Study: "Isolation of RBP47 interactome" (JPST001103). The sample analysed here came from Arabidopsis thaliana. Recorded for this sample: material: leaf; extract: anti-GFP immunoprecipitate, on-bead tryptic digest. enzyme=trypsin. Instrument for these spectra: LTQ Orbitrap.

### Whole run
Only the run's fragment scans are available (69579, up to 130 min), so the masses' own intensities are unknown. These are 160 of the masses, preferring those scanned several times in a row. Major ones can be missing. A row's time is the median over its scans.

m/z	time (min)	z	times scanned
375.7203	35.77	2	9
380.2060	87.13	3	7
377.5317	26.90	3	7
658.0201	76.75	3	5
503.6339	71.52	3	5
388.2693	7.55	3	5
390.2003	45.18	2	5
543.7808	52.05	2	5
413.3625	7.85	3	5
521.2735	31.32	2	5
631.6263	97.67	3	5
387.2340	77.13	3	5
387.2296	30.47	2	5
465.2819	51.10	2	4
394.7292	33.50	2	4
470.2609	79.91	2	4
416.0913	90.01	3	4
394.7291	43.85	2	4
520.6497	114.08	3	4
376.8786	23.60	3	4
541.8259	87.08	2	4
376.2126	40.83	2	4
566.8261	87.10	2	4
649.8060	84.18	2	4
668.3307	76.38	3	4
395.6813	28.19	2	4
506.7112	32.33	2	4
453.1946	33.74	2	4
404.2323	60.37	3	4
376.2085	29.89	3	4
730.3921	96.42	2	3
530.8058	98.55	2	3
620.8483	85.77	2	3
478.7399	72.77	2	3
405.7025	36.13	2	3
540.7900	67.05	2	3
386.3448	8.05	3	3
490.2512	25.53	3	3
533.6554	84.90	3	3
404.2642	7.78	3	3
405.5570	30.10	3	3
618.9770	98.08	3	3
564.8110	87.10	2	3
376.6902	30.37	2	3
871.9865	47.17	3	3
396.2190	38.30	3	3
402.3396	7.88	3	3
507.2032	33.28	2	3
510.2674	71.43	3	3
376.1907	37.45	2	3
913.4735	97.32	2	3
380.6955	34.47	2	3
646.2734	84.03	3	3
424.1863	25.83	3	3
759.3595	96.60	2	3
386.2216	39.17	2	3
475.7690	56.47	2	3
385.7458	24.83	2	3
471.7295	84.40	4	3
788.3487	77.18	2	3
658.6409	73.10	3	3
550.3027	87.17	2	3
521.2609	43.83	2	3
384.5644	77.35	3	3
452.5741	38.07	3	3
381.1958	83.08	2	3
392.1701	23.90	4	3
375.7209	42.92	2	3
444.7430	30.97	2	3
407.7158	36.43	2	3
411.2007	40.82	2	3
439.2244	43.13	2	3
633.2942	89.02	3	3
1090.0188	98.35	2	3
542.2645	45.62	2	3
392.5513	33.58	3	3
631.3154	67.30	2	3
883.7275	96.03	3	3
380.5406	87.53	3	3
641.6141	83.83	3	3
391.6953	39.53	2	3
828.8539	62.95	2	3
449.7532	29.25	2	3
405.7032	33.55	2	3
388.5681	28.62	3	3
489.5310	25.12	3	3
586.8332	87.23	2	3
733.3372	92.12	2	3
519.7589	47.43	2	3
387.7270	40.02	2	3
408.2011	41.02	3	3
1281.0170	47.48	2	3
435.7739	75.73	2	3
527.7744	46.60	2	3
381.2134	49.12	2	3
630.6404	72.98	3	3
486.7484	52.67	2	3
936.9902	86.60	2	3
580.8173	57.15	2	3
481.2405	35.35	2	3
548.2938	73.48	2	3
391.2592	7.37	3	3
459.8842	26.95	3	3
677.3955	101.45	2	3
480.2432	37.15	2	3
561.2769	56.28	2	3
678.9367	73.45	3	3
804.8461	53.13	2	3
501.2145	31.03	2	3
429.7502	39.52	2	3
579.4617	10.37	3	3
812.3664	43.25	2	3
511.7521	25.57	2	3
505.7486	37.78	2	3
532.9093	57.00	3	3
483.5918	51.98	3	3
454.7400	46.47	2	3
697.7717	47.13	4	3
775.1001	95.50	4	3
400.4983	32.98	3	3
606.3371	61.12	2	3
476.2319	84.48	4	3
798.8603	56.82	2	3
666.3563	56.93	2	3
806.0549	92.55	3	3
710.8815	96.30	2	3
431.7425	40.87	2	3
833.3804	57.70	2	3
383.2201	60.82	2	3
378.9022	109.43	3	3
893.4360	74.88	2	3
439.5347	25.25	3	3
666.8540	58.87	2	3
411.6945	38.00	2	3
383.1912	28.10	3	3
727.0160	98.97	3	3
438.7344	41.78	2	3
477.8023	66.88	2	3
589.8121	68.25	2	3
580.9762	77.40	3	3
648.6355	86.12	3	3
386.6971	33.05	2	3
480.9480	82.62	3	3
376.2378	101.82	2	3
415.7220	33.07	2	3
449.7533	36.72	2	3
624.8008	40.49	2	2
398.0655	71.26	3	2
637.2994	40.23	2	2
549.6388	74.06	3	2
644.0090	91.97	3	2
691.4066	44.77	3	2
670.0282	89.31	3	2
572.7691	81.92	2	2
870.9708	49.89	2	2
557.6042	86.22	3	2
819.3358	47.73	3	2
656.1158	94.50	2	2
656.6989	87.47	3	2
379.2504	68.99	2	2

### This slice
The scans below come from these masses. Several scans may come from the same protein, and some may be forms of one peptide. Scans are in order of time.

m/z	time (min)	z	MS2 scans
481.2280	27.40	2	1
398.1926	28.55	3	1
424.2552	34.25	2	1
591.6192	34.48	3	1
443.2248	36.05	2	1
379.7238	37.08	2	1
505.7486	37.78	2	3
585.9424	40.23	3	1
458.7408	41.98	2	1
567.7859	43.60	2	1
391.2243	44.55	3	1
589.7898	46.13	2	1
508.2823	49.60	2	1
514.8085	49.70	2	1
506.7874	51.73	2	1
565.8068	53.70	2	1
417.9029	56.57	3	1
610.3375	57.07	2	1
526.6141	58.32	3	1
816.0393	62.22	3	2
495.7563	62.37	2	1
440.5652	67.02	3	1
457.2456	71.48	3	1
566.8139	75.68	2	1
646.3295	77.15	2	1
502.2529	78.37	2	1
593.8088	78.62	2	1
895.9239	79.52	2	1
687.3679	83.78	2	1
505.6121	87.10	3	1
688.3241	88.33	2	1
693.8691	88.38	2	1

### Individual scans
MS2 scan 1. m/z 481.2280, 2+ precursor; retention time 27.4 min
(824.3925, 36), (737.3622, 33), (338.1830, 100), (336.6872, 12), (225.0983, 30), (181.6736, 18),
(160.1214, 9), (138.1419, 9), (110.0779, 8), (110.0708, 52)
Annotation: {"y_2 +YR": 338.1830, "y_7": 737.3622, "y_8 +S": 824.3925, "b_2 +HS": 225.0983, "immonium H": 110.0708}
Suggested sequence: HSVGGADYR - probable, 90%

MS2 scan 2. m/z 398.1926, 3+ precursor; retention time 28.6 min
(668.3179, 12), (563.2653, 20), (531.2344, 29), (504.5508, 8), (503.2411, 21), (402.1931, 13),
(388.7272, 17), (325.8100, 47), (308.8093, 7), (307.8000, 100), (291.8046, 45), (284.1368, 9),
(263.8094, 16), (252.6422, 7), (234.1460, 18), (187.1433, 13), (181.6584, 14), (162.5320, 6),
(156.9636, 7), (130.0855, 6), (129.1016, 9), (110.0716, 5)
Annotation: {"y_2 +SK": 234.1460, "y_5 +AEE": 563.2653, "b_3 +RMN": 402.1931, "b_4 +E": 531.2344, "y_1-18": 129.1016, "y_1-17": 130.0855, "a_4": 503.2411}
Suggested sequence: RMNEVAEESK - probable, 90%

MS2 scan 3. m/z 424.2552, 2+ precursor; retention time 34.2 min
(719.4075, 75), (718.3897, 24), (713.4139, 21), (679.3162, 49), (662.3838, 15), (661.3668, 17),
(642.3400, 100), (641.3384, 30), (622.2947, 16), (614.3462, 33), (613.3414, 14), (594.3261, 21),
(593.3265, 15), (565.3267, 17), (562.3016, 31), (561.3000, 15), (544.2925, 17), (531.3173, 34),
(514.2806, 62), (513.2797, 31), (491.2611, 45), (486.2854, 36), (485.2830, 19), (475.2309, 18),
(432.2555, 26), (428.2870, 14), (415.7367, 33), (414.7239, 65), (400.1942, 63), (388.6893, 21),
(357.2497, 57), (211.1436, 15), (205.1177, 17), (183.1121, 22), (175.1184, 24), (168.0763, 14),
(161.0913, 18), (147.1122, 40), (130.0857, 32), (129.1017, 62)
Annotation: {"y_1 +K": 147.1122, "y_3 +PL": 357.2497, "y_4 +A": 428.2870, "y_6 +AY": 662.3838, "y_7 +G": 719.4075, "b_5": 491.2611, "y_1-18": 129.1017, "y_1-17": 130.0857, "p-17^2+": 415.7367}
Suggested sequence: KGAYAPLK - confident, 99%

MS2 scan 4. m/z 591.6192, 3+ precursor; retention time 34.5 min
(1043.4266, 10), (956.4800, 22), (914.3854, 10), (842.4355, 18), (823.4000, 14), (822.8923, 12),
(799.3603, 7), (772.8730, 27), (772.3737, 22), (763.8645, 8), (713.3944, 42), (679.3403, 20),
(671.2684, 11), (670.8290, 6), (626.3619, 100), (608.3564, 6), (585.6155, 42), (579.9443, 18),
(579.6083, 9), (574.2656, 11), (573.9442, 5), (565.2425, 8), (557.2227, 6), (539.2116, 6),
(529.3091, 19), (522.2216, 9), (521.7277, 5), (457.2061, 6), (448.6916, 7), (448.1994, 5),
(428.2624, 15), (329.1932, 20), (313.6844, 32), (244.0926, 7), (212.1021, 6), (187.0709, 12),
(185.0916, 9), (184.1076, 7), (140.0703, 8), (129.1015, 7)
Annotation: {"y_3 +GPR": 329.1932, "y_4 +V": 428.2624, "y_5 +T": 529.3091, "y_6 +P": 626.3619, "y_6^2+": 313.6844, "y_7 +S": 713.3944, "y_8 +E": 842.4355, "y_9 +N": 956.4800, "y_13^2+": 679.3403, "y_15^2+ +GE": 772.3737, "y_16^2+ +T": 822.8923, "y_6-18": 608.3564, "y_13-17^2+": 670.8290, "y_15-17^2+": 763.8645, "b_2-18": 212.1021, "b_6-17": 557.2227, "b_7-18": 671.2684, "b_8-18": 799.3603, "b_9-17": 914.3854, "b_9-18^2+": 457.2061, "b_10-17": 1043.4266, "b_10-18^2+": 521.7277, "b_10-17^2+": 522.2216, "b_11-18^2+": 565.2425, "p-18^3+": 585.6155, "int SP": 185.0916, "int GE": 187.0709, "int NE": 244.0926, "y_15^2+ isotope": 772.8730, "y_16^2+ isotope": 823.4000}
Suggested sequence: QTGEGTDKNESPTVGPR - confident, 99%

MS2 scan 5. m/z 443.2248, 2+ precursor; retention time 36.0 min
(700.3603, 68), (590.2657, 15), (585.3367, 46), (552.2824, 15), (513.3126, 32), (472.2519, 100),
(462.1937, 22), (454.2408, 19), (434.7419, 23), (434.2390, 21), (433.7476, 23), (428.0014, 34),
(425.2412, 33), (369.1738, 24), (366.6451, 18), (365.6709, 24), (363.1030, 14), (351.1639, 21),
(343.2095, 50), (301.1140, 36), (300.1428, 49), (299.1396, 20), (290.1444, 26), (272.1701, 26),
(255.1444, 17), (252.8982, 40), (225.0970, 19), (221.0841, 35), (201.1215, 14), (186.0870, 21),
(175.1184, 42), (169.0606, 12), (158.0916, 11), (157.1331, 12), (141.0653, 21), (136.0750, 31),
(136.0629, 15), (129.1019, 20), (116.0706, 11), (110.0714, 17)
Annotation: {"y_1 +R": 175.1184, "y_2 +P": 272.1701, "y_3 +A": 343.2095, "y_4 +E": 472.2519, "y_5 +L": 585.3367, "y_6 +D": 700.3603, "b_2 +AN": 186.0870, "b_3 +D": 301.1140, "y_2-17": 255.1444, "y_4-18": 454.2408, "b_2-17": 169.0606, "a_2": 158.0916}
Suggested sequence: ANDLEAPR - confident, 99%

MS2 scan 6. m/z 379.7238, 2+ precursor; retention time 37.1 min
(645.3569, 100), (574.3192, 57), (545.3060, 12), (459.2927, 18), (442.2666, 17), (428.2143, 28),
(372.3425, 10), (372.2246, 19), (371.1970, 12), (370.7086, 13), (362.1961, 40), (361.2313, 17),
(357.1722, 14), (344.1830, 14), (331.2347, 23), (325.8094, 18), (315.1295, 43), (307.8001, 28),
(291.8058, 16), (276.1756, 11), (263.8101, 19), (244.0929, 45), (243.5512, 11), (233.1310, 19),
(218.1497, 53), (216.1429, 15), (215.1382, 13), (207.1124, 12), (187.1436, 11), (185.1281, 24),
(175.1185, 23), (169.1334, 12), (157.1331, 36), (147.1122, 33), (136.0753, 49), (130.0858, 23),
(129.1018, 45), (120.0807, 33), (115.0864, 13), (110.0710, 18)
Annotation: {"y_1 +K": 147.1122, "y_2 +A": 218.1497, "y_3 +L": 331.2347, "y_4 +Q": 459.2927, "y_5 +D": 574.3192, "y_6 +A": 645.3569, "b_2 +LA": 185.1281, "b_4 +DQ": 428.2143, "y_1-18": 129.1018, "y_1-17": 130.0858, "y_4-17": 442.2666, "a_2": 157.1331, "int DQ": 244.0929, "int ADQ": 315.1295}
Suggested sequence: LADQLAK - confident, 99%

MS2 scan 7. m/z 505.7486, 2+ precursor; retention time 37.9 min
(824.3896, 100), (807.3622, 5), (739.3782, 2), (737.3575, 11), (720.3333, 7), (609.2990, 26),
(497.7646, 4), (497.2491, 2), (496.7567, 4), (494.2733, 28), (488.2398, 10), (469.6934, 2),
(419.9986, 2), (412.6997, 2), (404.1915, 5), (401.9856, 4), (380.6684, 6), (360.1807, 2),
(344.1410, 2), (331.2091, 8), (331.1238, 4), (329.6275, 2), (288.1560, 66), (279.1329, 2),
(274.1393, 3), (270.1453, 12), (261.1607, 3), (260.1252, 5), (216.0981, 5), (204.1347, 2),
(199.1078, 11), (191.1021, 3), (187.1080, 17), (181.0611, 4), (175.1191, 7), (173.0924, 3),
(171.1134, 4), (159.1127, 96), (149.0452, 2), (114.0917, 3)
Annotation: {"y_1 +R": 175.1191, "y_3 +GV": 331.2091, "y_4 +Y": 494.2733, "y_5 +D": 609.2990, "y_6 +Q": 737.3575, "y_7 +S": 824.3896, "y_7^2+": 412.6997, "b_2 +SV": 187.1080, "b_3 +S": 274.1393, "y_6-17": 720.3333, "y_6-18^2+": 360.1807, "y_7-17": 807.3622, "a_2": 159.1127, "int SQ": 216.0981, "int SQD": 331.1238}
Suggested sequence: SVSQDYGVR - confident, 99%

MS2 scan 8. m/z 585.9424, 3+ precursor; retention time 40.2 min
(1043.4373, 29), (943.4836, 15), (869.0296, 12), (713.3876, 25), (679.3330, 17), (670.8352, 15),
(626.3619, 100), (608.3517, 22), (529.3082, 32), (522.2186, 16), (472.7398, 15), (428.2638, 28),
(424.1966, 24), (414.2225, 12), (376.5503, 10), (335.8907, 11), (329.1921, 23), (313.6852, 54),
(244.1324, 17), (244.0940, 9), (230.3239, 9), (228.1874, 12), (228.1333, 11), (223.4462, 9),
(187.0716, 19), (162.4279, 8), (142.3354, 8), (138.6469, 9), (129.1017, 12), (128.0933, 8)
Relative to scan 4, the neutral mass is about 17.03 Da lighter. The peaks in common include that scan's y_3, y_4, y_5, y_6, y_6^2+, y_7 and y_13^2+.
Annotation: {"y_3 +GPR": 329.1921, "y_4 +V": 428.2638, "y_5 +T": 529.3082, "y_6 +P": 626.3619, "y_6^2+": 313.6852, "y_7 +S": 713.3876, "y_13^2+": 679.3330, "b_10": 1043.4373, "b_10^2+": 522.2186, "y_6-18": 608.3517, "y_13-17^2+": 670.8352, "int GE": 187.0716, "int NE": 244.0940}
Suggested sequence: (pyro)-QTGEGTDKNESPTVGPR - probable, 90%

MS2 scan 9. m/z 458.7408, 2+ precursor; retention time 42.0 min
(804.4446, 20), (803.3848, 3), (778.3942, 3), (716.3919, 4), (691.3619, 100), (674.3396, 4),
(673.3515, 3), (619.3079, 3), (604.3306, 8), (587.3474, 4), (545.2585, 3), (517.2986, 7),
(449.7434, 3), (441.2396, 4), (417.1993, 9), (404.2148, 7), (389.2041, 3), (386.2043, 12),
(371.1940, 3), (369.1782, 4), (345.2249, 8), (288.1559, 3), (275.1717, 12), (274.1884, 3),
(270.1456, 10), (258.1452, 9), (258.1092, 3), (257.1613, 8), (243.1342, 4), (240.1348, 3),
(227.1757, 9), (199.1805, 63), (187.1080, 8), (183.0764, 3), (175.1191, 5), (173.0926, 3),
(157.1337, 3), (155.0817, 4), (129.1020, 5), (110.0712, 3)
Annotation: {"y_1 +R": 175.1191, "y_2 +V": 274.1884, "y_3 +A": 345.2249, "y_5 +EL": 587.3474, "y_6 +E": 716.3919, "y_2-17": 257.1613, "b_2-18": 183.0764, "a_2": 173.0926, "p-18^2+": 449.7434}
Suggested sequence: EAEELAVR - probable, 90%

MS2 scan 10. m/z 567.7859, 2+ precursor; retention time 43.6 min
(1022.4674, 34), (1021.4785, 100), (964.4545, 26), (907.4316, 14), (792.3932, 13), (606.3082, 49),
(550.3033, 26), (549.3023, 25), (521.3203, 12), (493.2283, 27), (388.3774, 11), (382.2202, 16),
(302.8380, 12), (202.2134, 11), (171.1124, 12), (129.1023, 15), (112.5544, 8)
Annotation: {"y_5": 493.2283, "y_6 +I": 606.3082, "y_9 +DSV": 907.4316, "y_10 +G": 964.4545, "y_11 +G": 1021.4785, "b_2 +IG": 171.1124, "y_1-18": 129.1023}
Suggested sequence: IGGDSVISDSGK - probable, 90%

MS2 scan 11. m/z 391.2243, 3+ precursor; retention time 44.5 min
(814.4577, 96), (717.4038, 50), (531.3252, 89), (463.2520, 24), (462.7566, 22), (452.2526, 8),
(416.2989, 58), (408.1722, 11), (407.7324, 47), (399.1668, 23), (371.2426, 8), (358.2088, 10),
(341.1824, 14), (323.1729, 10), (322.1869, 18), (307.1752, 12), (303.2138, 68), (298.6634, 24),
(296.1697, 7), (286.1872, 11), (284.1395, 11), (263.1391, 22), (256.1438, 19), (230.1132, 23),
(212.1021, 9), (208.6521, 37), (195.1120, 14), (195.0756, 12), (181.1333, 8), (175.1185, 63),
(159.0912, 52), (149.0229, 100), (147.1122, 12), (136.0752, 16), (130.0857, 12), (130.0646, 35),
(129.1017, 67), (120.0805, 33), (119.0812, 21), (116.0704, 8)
Annotation: {"y_1 +R": 175.1185, "y_2 +K": 303.2138, "y_3 +I": 416.2989, "y_3^2+": 208.6521, "y_4 +D": 531.3252, "y_5 +W": 717.4038, "y_6 +P": 814.4577, "y_6^2+": 407.7324, "b_3 +KTQ": 358.2088, "y_2-17": 286.1872, "y_7-18^2+": 462.7566, "y_7-17^2+": 463.2520, "b_3-17": 341.1824, "int TQ-18": 212.1021, "int TQ": 230.1132, "int PW-28": 256.1438, "int PW": 284.1395, "int PWD": 399.1668, "immonium W": 159.0912}
Suggested sequence: KTQPWDIKR - confident, 99%

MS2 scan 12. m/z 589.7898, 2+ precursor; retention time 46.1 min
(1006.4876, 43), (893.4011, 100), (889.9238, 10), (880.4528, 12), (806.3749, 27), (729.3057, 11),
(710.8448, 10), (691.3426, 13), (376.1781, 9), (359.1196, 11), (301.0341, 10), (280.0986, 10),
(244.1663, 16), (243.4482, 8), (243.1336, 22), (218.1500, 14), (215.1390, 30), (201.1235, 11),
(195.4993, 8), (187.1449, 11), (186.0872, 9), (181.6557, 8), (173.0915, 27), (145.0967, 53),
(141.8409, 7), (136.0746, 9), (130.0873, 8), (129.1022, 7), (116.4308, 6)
Annotation: {"y_2 +AK": 218.1500, "y_6": 691.3426, "y_7 +D": 806.3749, "y_8 +S": 893.4011, "y_9 +I": 1006.4876, "b_2 +TA": 173.0915, "y_1-18": 129.1022, "y_1-17": 130.0873, "y_2-17": 201.1235, "a_2": 145.0967, "int DNE": 359.1196}
Suggested sequence: TAISDNEMVAK - confident, 99%

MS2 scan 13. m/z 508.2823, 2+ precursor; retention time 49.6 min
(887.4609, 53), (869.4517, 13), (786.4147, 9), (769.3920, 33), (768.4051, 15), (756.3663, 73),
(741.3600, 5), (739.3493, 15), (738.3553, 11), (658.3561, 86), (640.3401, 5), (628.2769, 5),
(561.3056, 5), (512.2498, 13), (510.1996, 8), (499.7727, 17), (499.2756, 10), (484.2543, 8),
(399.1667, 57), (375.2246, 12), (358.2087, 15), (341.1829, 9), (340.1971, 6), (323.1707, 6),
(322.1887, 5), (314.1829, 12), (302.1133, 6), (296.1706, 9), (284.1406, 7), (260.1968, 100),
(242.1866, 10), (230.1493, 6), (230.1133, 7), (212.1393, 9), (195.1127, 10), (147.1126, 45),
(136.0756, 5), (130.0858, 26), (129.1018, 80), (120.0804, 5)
Relative to scan 11, this peptide measures about 156.10 Da lighter. Recurring here: scan 11's b_3. Shifted by that mass: scan 11's y_2 to 147.1126 (y_1 here), y_3 to 260.1968 (y_2 here), y_4 to 375.2246 (y_3 here), y_5 to 561.3056 (y_4 here), y_6 to 658.3561 (y_5 here).
Annotation: {"y_1 +K": 147.1126, "y_2 +I": 260.1968, "y_3 +D": 375.2246, "y_4 +W": 561.3056, "y_5 +P": 658.3561, "y_6 +Q": 786.4147, "y_7 +T": 887.4609, "b_2 +KT": 230.1493, "b_3 +Q": 358.2087, "b_6 +PWD": 756.3663, "b_7 +I": 869.4517, "y_1-18": 129.1018, "y_1-17": 130.0858, "y_2-18": 242.1866, "y_5-18": 640.3401, "y_6-18": 768.4051, "y_6-17": 769.3920, "b_2-18": 212.1393, "b_3-18": 340.1971, "b_3-17": 341.1829, "b_6-18": 738.3553, "b_6-17": 739.3493, "p-18^2+": 499.2756, "p-17^2+": 499.7727, "int TQ": 230.1133, "int PW": 284.1406, "int WD": 302.1133, "int PWD": 399.1667, "int PWDI": 512.2498}
Suggested sequence: KTQPWDIK - confident, 99%

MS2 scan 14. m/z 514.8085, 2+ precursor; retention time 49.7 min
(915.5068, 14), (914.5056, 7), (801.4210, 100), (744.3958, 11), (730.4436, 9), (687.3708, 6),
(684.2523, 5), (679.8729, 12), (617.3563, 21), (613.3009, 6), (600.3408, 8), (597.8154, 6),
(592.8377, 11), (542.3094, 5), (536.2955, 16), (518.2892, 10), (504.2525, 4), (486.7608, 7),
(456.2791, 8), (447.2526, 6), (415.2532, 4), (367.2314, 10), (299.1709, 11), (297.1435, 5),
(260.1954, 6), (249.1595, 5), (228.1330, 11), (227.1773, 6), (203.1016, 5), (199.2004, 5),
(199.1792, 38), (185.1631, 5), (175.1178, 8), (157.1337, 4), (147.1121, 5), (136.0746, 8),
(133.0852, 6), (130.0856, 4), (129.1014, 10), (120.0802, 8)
Annotation: {"y_1 +K": 147.1121, "y_4 +TAQ": 447.2526, "y_5 +A": 518.2892, "y_6 +V": 617.3563, "y_7 +L": 730.4436, "y_9 +NA": 915.5068, "b_2 +IN": 228.1330, "b_3 +A": 299.1709, "y_1-18": 129.1014, "y_1-17": 130.0856, "y_6-17": 600.3408}
Suggested sequence: INALVATAQK - confident, 99%

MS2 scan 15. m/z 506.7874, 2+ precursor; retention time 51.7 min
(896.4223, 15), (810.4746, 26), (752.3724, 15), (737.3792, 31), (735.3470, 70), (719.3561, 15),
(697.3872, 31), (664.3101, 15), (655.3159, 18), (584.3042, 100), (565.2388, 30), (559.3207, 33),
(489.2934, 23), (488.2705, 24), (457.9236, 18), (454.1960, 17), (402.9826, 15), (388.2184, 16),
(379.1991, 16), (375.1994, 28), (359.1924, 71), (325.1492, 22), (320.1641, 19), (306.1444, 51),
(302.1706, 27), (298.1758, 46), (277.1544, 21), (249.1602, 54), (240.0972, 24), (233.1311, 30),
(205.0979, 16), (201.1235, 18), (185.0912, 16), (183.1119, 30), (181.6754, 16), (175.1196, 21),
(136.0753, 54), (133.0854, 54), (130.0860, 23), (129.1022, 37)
Annotation: {"y_3 +PDK": 359.1924, "y_5 +PQ": 584.3042, "y_6 +I": 697.3872, "y_7 +I": 810.4746, "y_1-18": 129.1022, "y_1-17": 130.0860, "b_2-18": 185.0912, "b_3-18": 298.1758}
Suggested sequence: TTIIPQPDK - confident, 99%

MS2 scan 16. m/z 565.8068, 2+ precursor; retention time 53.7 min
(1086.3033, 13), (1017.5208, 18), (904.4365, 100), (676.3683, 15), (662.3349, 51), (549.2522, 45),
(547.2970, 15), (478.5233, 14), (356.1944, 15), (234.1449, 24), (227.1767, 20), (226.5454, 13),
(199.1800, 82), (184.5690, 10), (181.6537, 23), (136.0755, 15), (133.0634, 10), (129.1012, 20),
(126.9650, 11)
Annotation: {"y_2 +SK": 234.1449, "y_5 +ADE": 549.2522, "y_6 +L": 662.3349, "y_8 +NQ": 904.4365, "y_9 +L": 1017.5208, "b_2 +LL": 227.1767, "y_1-18": 129.1012, "a_2": 199.1800, "int LNQ": 356.1944}
Suggested sequence: LLNQLADESK - confident, 99%

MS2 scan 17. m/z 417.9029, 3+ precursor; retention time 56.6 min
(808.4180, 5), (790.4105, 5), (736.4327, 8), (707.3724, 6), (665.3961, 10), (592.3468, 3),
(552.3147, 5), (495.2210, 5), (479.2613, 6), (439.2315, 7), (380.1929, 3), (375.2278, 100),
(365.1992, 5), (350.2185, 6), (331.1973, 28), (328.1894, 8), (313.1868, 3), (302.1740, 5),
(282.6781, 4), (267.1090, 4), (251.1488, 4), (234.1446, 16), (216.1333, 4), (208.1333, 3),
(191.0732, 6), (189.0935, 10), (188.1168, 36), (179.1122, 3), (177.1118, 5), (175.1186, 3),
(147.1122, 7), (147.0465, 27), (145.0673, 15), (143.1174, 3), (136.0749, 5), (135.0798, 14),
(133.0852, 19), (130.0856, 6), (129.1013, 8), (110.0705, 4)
Annotation: {"y_1 +K": 147.1122, "y_2 +S": 234.1446, "y_3 +P": 331.1973, "b_3 +VLH": 350.2185, "b_4 +E": 479.2613, "b_5 +L": 592.3468, "b_6 +D": 707.3724, "b_7 +T": 808.4180, "y_1-18": 129.1013, "y_1-17": 130.0856, "y_2-18": 216.1333, "y_3-18": 313.1868, "b_7-18": 790.4105, "int LHE": 380.1929, "int HELD": 495.2210, "immonium H": 110.0705}
Suggested sequence: VLHELDTLPSK - confident, 99%

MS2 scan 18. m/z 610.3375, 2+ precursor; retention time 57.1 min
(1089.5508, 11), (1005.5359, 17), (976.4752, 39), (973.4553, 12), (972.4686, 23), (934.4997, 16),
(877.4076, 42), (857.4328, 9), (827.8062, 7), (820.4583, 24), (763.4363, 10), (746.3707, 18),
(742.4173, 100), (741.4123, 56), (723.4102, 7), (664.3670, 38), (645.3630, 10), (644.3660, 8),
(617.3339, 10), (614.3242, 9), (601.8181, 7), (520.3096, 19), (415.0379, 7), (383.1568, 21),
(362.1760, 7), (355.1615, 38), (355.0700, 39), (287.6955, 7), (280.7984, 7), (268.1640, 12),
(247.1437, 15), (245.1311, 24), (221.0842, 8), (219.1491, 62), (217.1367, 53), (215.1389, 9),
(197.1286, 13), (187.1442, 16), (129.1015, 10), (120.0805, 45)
Annotation: {"y_4": 520.3096, "y_6 +GS": 664.3670, "y_7 +V": 763.4363, "y_8 +G": 820.4583, "y_9 +N": 934.4997, "y_10 +A": 1005.5359, "b_2 +LT": 215.1389, "y_1-18": 129.1015, "y_11-17": 1089.5508, "b_2-18": 197.1286, "b_3-18": 268.1640, "a_2": 187.1442}
Suggested sequence: LTANGVGSPIYK - confident, 99%

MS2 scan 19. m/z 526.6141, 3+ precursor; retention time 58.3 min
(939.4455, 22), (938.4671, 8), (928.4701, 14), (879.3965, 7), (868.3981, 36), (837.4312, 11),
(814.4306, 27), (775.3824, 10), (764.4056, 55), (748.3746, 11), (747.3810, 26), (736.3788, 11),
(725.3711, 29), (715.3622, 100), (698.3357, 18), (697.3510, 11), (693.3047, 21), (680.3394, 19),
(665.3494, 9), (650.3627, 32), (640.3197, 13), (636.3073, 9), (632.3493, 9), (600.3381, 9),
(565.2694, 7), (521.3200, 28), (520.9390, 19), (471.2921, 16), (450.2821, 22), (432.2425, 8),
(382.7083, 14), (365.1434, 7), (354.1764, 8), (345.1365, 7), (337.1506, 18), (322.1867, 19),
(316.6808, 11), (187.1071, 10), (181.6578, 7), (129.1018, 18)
Annotation: {"y_3 +FRK": 450.2821, "y_4 +A": 521.3200, "y_5 +E": 650.3627, "y_6 +N": 764.4056, "y_6^2+": 382.7083, "y_7^2+ +V": 432.2425, "y_11^2+": 640.3197, "y_13^2+ +GL": 725.3711, "b_5": 471.2921, "b_6 +E": 600.3381, "b_7 +D": 715.3622, "b_8 +V": 814.4306, "b_9 +N": 928.4701, "y_1-18": 129.1018, "y_5-18": 632.3493, "y_5-18^2+": 316.6808, "y_6-17": 747.3810, "b_7-18": 697.3510, "b_7-17": 698.3357, "p-17^3+": 520.9390}
Suggested sequence: KGLTAEDVNEAFRK - confident, 99%

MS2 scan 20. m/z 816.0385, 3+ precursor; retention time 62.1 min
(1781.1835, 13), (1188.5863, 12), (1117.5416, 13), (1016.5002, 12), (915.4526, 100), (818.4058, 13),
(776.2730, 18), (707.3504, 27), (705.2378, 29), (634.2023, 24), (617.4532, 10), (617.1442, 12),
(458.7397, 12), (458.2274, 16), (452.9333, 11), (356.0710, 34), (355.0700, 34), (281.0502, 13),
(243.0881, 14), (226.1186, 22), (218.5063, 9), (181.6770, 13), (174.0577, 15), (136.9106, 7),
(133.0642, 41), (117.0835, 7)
Annotation: {"y_10": 818.4058, "y_11 +P": 915.4526, "y_11^2+": 458.2274, "y_12 +T": 1016.5002, "y_13 +T": 1117.5416, "y_14 +A": 1188.5863, "y_16^2+ +PQ": 707.3504, "b_1 +(ac)-M": 174.0577, "b_5": 634.2023, "b_6 +A": 705.2378, "b_7 +A": 776.2730, "int PQ": 226.1186}
Suggested sequence: (ac)-MESDEAAAVSPQATTPSGGTGASGPK - probable, 90%

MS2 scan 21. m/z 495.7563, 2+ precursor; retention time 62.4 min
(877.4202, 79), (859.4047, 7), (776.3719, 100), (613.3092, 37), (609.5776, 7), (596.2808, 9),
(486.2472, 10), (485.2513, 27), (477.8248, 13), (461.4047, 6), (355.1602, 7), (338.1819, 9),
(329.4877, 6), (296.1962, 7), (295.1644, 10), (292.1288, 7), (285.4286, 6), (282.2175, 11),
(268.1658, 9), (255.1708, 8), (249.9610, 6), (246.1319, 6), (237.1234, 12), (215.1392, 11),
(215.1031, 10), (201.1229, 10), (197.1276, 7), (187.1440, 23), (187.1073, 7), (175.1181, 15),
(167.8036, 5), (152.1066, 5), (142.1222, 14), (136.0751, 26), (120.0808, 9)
Annotation: {"y_1 +R": 175.1181, "y_2 +Y": 338.1819, "y_3 +F": 485.2513, "y_4 +Q": 613.3092, "y_5 +Y": 776.3719, "y_6 +T": 877.4202, "b_2 +IT": 215.1392, "y_4-17": 596.2808, "y_6-18": 859.4047, "b_2-18": 197.1276, "a_2": 187.1440, "int YQ": 292.1288, "immonium F": 120.0808, "immonium Y": 136.0751}
Suggested sequence: ITYQFYR - confident, 99%

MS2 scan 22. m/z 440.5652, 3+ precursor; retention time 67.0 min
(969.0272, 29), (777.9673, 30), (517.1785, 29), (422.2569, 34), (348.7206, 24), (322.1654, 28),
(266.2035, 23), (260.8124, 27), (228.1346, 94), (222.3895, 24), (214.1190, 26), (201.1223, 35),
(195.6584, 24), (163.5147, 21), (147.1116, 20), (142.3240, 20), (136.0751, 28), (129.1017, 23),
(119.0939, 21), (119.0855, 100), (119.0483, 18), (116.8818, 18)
Annotation: -
Suggested sequence: unknown

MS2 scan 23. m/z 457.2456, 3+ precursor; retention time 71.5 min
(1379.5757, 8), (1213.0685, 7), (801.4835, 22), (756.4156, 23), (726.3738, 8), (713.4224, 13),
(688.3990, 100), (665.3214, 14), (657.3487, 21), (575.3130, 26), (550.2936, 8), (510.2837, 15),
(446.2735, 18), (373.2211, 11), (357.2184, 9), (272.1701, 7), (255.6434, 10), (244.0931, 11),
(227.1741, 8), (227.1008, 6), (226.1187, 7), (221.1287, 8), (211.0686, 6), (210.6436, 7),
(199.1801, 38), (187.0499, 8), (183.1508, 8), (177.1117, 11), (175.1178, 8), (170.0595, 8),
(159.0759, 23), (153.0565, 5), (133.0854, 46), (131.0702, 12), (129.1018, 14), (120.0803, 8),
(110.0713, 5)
Annotation: {"y_1 +R": 175.1178, "y_3 +PT": 373.2211, "y_4 +H": 510.2837, "y_4^2+": 255.6434, "y_5 +F": 657.3487, "y_6 +V": 756.4156, "b_3 +DAG": 244.0931, "a_2": 159.0759, "immonium H": 110.0713, "immonium F": 120.0803}
Suggested sequence: DAGVSAIVFHPTR - confident, 99%

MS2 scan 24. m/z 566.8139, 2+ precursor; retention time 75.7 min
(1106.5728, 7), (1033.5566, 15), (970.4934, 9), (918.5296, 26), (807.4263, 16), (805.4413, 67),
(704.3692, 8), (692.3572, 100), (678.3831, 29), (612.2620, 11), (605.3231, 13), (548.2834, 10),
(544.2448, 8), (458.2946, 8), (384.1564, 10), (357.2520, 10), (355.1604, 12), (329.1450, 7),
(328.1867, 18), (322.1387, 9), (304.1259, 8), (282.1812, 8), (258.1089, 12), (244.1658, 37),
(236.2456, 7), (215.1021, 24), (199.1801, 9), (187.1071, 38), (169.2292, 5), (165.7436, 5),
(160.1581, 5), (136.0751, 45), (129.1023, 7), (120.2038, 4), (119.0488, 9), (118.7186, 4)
Annotation: {"y_5": 605.3231, "y_6 +S": 692.3572, "y_7 +L": 805.4413, "y_8 +I": 918.5296, "y_9 +D": 1033.5566, "b_2 +VD": 215.1021, "b_3 +I": 328.1867, "a_2": 187.1071}
Suggested sequence: VDILSSELTR - confident, 99%

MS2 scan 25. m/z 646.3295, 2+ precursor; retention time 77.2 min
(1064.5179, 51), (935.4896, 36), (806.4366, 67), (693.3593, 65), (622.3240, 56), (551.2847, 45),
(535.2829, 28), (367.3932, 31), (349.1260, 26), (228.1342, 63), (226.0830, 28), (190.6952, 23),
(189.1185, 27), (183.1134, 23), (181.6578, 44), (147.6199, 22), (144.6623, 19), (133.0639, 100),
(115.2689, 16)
Annotation: {"y_5": 551.2847, "y_6 +A": 622.3240, "y_7 +A": 693.3593, "y_8 +L": 806.4366, "y_9 +E": 935.4896, "y_10 +E": 1064.5179, "b_2 +IN": 228.1342}
Suggested sequence: INEELAAAFDAK - confident, 99%

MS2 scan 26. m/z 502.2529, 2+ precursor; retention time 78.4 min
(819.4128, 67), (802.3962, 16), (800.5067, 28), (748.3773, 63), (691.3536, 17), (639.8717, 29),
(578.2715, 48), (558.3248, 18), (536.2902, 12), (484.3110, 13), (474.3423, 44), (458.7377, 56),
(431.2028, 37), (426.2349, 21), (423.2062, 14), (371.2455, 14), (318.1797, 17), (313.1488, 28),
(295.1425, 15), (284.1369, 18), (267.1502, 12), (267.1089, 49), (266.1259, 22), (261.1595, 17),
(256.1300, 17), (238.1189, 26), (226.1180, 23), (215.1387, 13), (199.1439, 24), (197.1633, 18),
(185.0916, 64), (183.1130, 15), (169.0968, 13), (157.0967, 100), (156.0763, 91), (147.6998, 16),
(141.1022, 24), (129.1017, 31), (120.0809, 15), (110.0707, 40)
Annotation: {"y_1 +H": 156.0763, "y_2 +Q": 284.1369, "y_3 +F": 431.2028, "y_4 +F": 578.2715, "y_5 +L": 691.3536, "y_6 +G": 748.3773, "y_7 +A": 819.4128, "y_8^2+ +P": 458.7377, "b_2 +SP": 185.0916, "b_3 +A": 256.1300, "b_4 +G": 313.1488, "b_5 +L": 426.2349, "y_2-18": 266.1259, "y_2-17": 267.1089, "y_7-17": 802.3962, "b_3-18": 238.1189, "b_4-18": 295.1425, "a_2": 157.0967, "int PA-28": 141.1022, "int PA": 169.0968, "int PAG": 226.1180, "int LF": 261.1595, "int GLF": 318.1797, "immonium H": 110.0707, "immonium F": 120.0809}
Suggested sequence: SPAGLFFQH - confident, 99%

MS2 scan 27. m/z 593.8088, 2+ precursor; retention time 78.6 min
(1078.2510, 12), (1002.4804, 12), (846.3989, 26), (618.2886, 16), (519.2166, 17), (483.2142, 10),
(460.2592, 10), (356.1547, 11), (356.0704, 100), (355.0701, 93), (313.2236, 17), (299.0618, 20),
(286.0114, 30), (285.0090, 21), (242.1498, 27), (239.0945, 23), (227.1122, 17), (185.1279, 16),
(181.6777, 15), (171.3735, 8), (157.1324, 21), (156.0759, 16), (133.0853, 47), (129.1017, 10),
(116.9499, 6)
Annotation: {"y_1 +H": 156.0759, "y_2 +A": 227.1122, "y_3 +E": 356.1547, "y_4 +Y": 519.2166, "y_5 +V": 618.2886, "y_7 +LD": 846.3989, "y_9 +GV": 1002.4804, "b_2 +LA": 185.1279, "b_3 +G": 242.1498, "a_2": 157.1324}
Suggested sequence: LAGVLDVYEAH - confident, 99%

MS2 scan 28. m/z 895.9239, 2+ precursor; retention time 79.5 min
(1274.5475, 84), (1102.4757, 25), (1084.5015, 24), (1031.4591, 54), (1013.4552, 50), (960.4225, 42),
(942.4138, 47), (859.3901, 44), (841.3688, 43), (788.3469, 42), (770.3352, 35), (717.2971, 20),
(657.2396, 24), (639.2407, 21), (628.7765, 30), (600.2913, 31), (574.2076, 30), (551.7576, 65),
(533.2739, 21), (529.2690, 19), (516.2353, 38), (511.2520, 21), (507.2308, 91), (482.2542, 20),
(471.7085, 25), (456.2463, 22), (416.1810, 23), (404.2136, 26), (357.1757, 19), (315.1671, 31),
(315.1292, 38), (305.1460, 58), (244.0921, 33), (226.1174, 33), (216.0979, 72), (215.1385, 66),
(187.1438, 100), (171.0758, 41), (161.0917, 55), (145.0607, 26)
Annotation: {"y_2 +AA": 161.0917, "y_4 +SG": 305.1460, "y_5 +V": 404.2136, "b_2 +TL": 215.1385, "b_8": 717.2971, "b_9 +A": 788.3469, "b_10 +A": 859.3901, "b_11 +T": 960.4225, "b_12 +A": 1031.4591, "b_15 +AGD": 1274.5475, "b_9-18": 770.3352, "b_10-18": 841.3688, "b_11-18": 942.4138, "b_12-18": 1013.4552, "b_13-18": 1084.5015, "a_2": 187.1438, "int SG": 145.0607, "int SGA": 216.0979, "int AGD": 244.0921, "int AAGD": 315.1292, "int AATA": 315.1671, "int AGDL": 357.1757}
Suggested sequence: TLASDDGGAATAAGDLVSGAA - confident, 99%

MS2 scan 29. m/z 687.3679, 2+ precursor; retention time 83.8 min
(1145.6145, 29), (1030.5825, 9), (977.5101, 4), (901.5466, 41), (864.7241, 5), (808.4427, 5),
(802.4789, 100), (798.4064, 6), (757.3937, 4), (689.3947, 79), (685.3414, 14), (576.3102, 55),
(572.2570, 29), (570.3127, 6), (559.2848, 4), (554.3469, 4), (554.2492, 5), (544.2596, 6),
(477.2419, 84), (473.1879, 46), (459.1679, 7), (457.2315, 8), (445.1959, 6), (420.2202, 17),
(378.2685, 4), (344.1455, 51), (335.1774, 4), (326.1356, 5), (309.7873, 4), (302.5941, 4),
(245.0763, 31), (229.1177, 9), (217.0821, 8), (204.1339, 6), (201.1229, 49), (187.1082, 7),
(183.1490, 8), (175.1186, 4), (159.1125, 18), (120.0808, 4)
Annotation: {"y_1 +R": 175.1186, "y_4 +GST": 420.2202, "y_5 +G": 477.2419, "y_6 +V": 576.3102, "y_7 +L": 689.3947, "y_8 +I": 802.4789, "y_9 +V": 901.5466, "y_10 +E": 1030.5825, "y_11 +D": 1145.6145, "b_2 +DI": 229.1177, "b_3 +D": 344.1455, "b_4 +E": 473.1879, "b_5 +V": 572.2570, "b_6 +I": 685.3414, "y_6-17": 559.2848, "b_3-18": 326.1356, "b_5-18": 554.2492, "a_2": 201.1229, "a_4": 445.1959, "a_5": 544.2596, "int DE-28": 217.0821, "int DE": 245.0763, "int IDEV": 457.2315}
Suggested sequence: DIDEVILVGGSTR - confident, 99%

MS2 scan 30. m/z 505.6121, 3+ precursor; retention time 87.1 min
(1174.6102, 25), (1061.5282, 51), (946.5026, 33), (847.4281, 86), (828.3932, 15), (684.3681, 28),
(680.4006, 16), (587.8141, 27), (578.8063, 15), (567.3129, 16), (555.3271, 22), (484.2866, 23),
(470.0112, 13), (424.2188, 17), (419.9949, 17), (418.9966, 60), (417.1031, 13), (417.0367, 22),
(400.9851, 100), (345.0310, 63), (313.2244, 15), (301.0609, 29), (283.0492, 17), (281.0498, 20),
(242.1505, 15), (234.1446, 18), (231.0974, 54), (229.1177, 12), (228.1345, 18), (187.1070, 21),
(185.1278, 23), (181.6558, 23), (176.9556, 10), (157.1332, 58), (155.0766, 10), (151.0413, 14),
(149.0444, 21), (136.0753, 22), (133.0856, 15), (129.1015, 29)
Compared with scan 27, this peptide measures about 328.21 Da heavier. Shared peaks include that scan's b_2 and b_3. Moved by the same mass: that scan's y_1 to 484.2866 (y_4 here), y_2 to 555.3271 (y_5 here), y_3 to 684.3681 (y_6 here), y_4 to 847.4281 (y_7 here), y_5 to 946.5026 (y_8 here).
Annotation: {"y_2 +SK": 234.1446, "y_4 +HL": 484.2866, "y_5 +A": 555.3271, "y_6 +E": 684.3681, "y_7 +Y": 847.4281, "y_7^2+": 424.2188, "y_8 +V": 946.5026, "y_9 +D": 1061.5282, "y_10 +L": 1174.6102, "y_10^2+": 587.8141, "b_2 +LA": 185.1278, "b_3 +G": 242.1505, "y_1-18": 129.1015, "y_10-18^2+": 578.8063, "a_2": 157.1332, "int AGV": 228.1345, "int LD": 229.1177, "immonium Y": 136.0753}
Suggested sequence: LAGVLDVYEAHLSK - confident, 99%

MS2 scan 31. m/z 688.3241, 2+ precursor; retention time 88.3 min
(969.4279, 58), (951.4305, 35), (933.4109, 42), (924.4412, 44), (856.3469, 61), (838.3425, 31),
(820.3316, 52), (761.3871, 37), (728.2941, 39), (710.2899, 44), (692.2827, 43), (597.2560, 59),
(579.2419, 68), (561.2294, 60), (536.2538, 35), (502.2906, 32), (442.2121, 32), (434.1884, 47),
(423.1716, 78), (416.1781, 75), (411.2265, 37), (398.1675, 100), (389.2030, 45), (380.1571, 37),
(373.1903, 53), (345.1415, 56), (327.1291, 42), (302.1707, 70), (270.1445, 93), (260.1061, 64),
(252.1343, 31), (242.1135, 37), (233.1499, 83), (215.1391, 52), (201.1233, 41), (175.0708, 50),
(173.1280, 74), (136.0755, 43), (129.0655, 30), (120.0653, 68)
Annotation: {"y_1 +T": 120.0653, "y_2 +L": 233.1499, "b_2 +SS": 175.0708, "b_5 +STA": 434.1884, "b_6 +Y": 597.2560, "b_7 +M": 728.2941, "b_8 +Q": 856.3469, "b_9 +L": 969.4279, "y_2-18": 215.1391, "y_3-18": 302.1707, "y_4-18": 389.2030, "y_5-18": 502.2906, "y_7-18": 761.3871, "y_8-18": 924.4412, "b_4-18": 345.1415, "b_5-18": 416.1781, "b_6-18": 579.2419, "b_7-18": 710.2899, "b_8-18": 838.3425, "b_9-18": 951.4305, "int LS-28": 173.1280, "int LS": 201.1233, "int MQ": 260.1061, "int MQL": 373.1903, "int YMQ": 423.1716, "int YMQL": 536.2538, "immonium Y": 136.0755}
Suggested sequence: SSSTAYMQLSSLT - confident, 99%

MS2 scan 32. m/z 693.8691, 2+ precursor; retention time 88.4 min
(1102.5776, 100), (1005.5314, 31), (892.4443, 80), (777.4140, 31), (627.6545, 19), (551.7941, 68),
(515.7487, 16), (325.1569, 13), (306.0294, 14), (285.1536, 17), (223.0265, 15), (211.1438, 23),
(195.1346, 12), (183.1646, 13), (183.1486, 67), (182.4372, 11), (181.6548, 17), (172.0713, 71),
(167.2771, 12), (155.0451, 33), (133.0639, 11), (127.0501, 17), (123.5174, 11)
Annotation: {"y_7": 777.4140, "y_8 +D": 892.4443, "y_9 +I": 1005.5314, "y_10 +P": 1102.5776, "y_10^2+": 551.7941, "b_2 +GN": 172.0713, "b_3 +L": 285.1536, "b_2-17": 155.0451, "int LP-28": 183.1486, "int LP": 211.1438}
Suggested sequence: GNLPIDGTMEIVK - probable, 90%

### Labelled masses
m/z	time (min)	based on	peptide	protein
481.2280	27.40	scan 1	HSVGGADYR	ARA1
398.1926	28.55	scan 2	RMNEVAEESK	HSP70-7
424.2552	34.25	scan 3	KGAYAPLK	PDIL2-2
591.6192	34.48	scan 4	QTGEGTDKNESPTVGPR	MSI4
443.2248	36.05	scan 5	ANDLEAPR	hypothetical protein (A0A654GBI9)
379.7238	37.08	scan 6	LADQLAK	EXO84B
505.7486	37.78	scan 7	SVSQDYGVR	PDIL2-2
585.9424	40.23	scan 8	(pyro)-QTGEGTDKNESPTVGPR	MSI4
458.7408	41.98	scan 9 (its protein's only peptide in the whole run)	EAEELAVR	UBA1B (rests on one peptide)
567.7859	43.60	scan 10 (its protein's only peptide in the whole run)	IGGDSVISDSGK	FKFBP (rests on one peptide)
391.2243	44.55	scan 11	KTQPWDIKR	PSRP6
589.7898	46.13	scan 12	TAISDNEMVAK	At5g16730
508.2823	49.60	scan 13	KTQPWDIK	PSRP6
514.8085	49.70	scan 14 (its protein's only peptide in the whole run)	INALVATAQK	CESA5 (or a close relative) (rests on one peptide)
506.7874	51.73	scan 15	TTIIPQPDK	VPS39
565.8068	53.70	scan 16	LLNQLADESK	VPS39
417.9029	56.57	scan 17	VLHELDTLPSK	GAD2
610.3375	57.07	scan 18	LTANGVGSPIYK	MSI4
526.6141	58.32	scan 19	KGLTAEDVNEAFRK	GAPB
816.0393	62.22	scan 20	(ac)-MESDEAAAVSPQATTPSGGTGASGPK	MSI4
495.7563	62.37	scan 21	ITYQFYR	psaD1 (or a close relative)
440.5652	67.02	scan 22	unknown	-
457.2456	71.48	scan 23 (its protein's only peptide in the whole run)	DAGVSAIVFHPTR	Uncharacterized protein At2g18900 (O64620) (rests on one peptide)
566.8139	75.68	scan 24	VDILSSELTR	At5g16730
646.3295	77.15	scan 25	INEELAAAFDAK	At5g16730
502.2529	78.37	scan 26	SPAGLFFQH	MSI4
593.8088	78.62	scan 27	LAGVLDVYEAH	GSTF9
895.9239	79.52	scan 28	TLASDDGGAATAAGDLVSGAA	PSRP6
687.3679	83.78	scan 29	DIDEVILVGGSTR	HSP70-7 (or a close relative)
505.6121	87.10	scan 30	LAGVLDVYEAHLSK	GSTF9
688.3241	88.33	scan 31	SSSTAYMQLSSLT	-
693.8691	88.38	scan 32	GNLPIDGTMEIVK	PDIL2-2

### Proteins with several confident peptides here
- Scans 2 and 29: 2 peptides of Heat shock 70 kDa protein 7, chloroplastic (HSP70-7, Q9LTX9). These scans cover residues 152-161 and 404-416 of its 718 residues. 1 of the peptides could also come from a close relative.
- Scans 3, 7 and 32: 3 peptides of Protein disulfide-isomerase like 2-2 (PDIL2-2, Q9MAU6). These scans cover residues 95-103, 370-377 and 398-410 of its 447 residues.
- Scans 4, 8, 18, 20 and 26: 4 peptides of WD-40 repeat-containing protein MSI4 (MSI4, O22607). These scans cover residues 1-26, 269-285, 370-381 and 429-437 of its 507 residues.
- Scans 11, 13 and 28: 3 peptides of Large ribosomal subunit protein cL38 (PSRP6, Q9FKP0). These scans cover residues 59-67 and 86-106 of its 106 residues.
- Scans 12, 24 and 25: 3 peptides of WEB family protein At5g16730, chloroplastic (At5g16730, Q9LFE4). These scans cover residues 206-217, 238-247 and 259-269 of its 853 residues.
- Scans 15 and 16: 2 peptides of Vacuolar sorting protein 39 (VPS39, Q8L5Y0). These scans cover residues 379-387 and 563-572 of its 1000 residues.
- Scans 27 and 30: 2 peptides of Glutathione S-transferase F9 (GSTF9, O80852). These scans cover residues 139-152 of its 215 residues.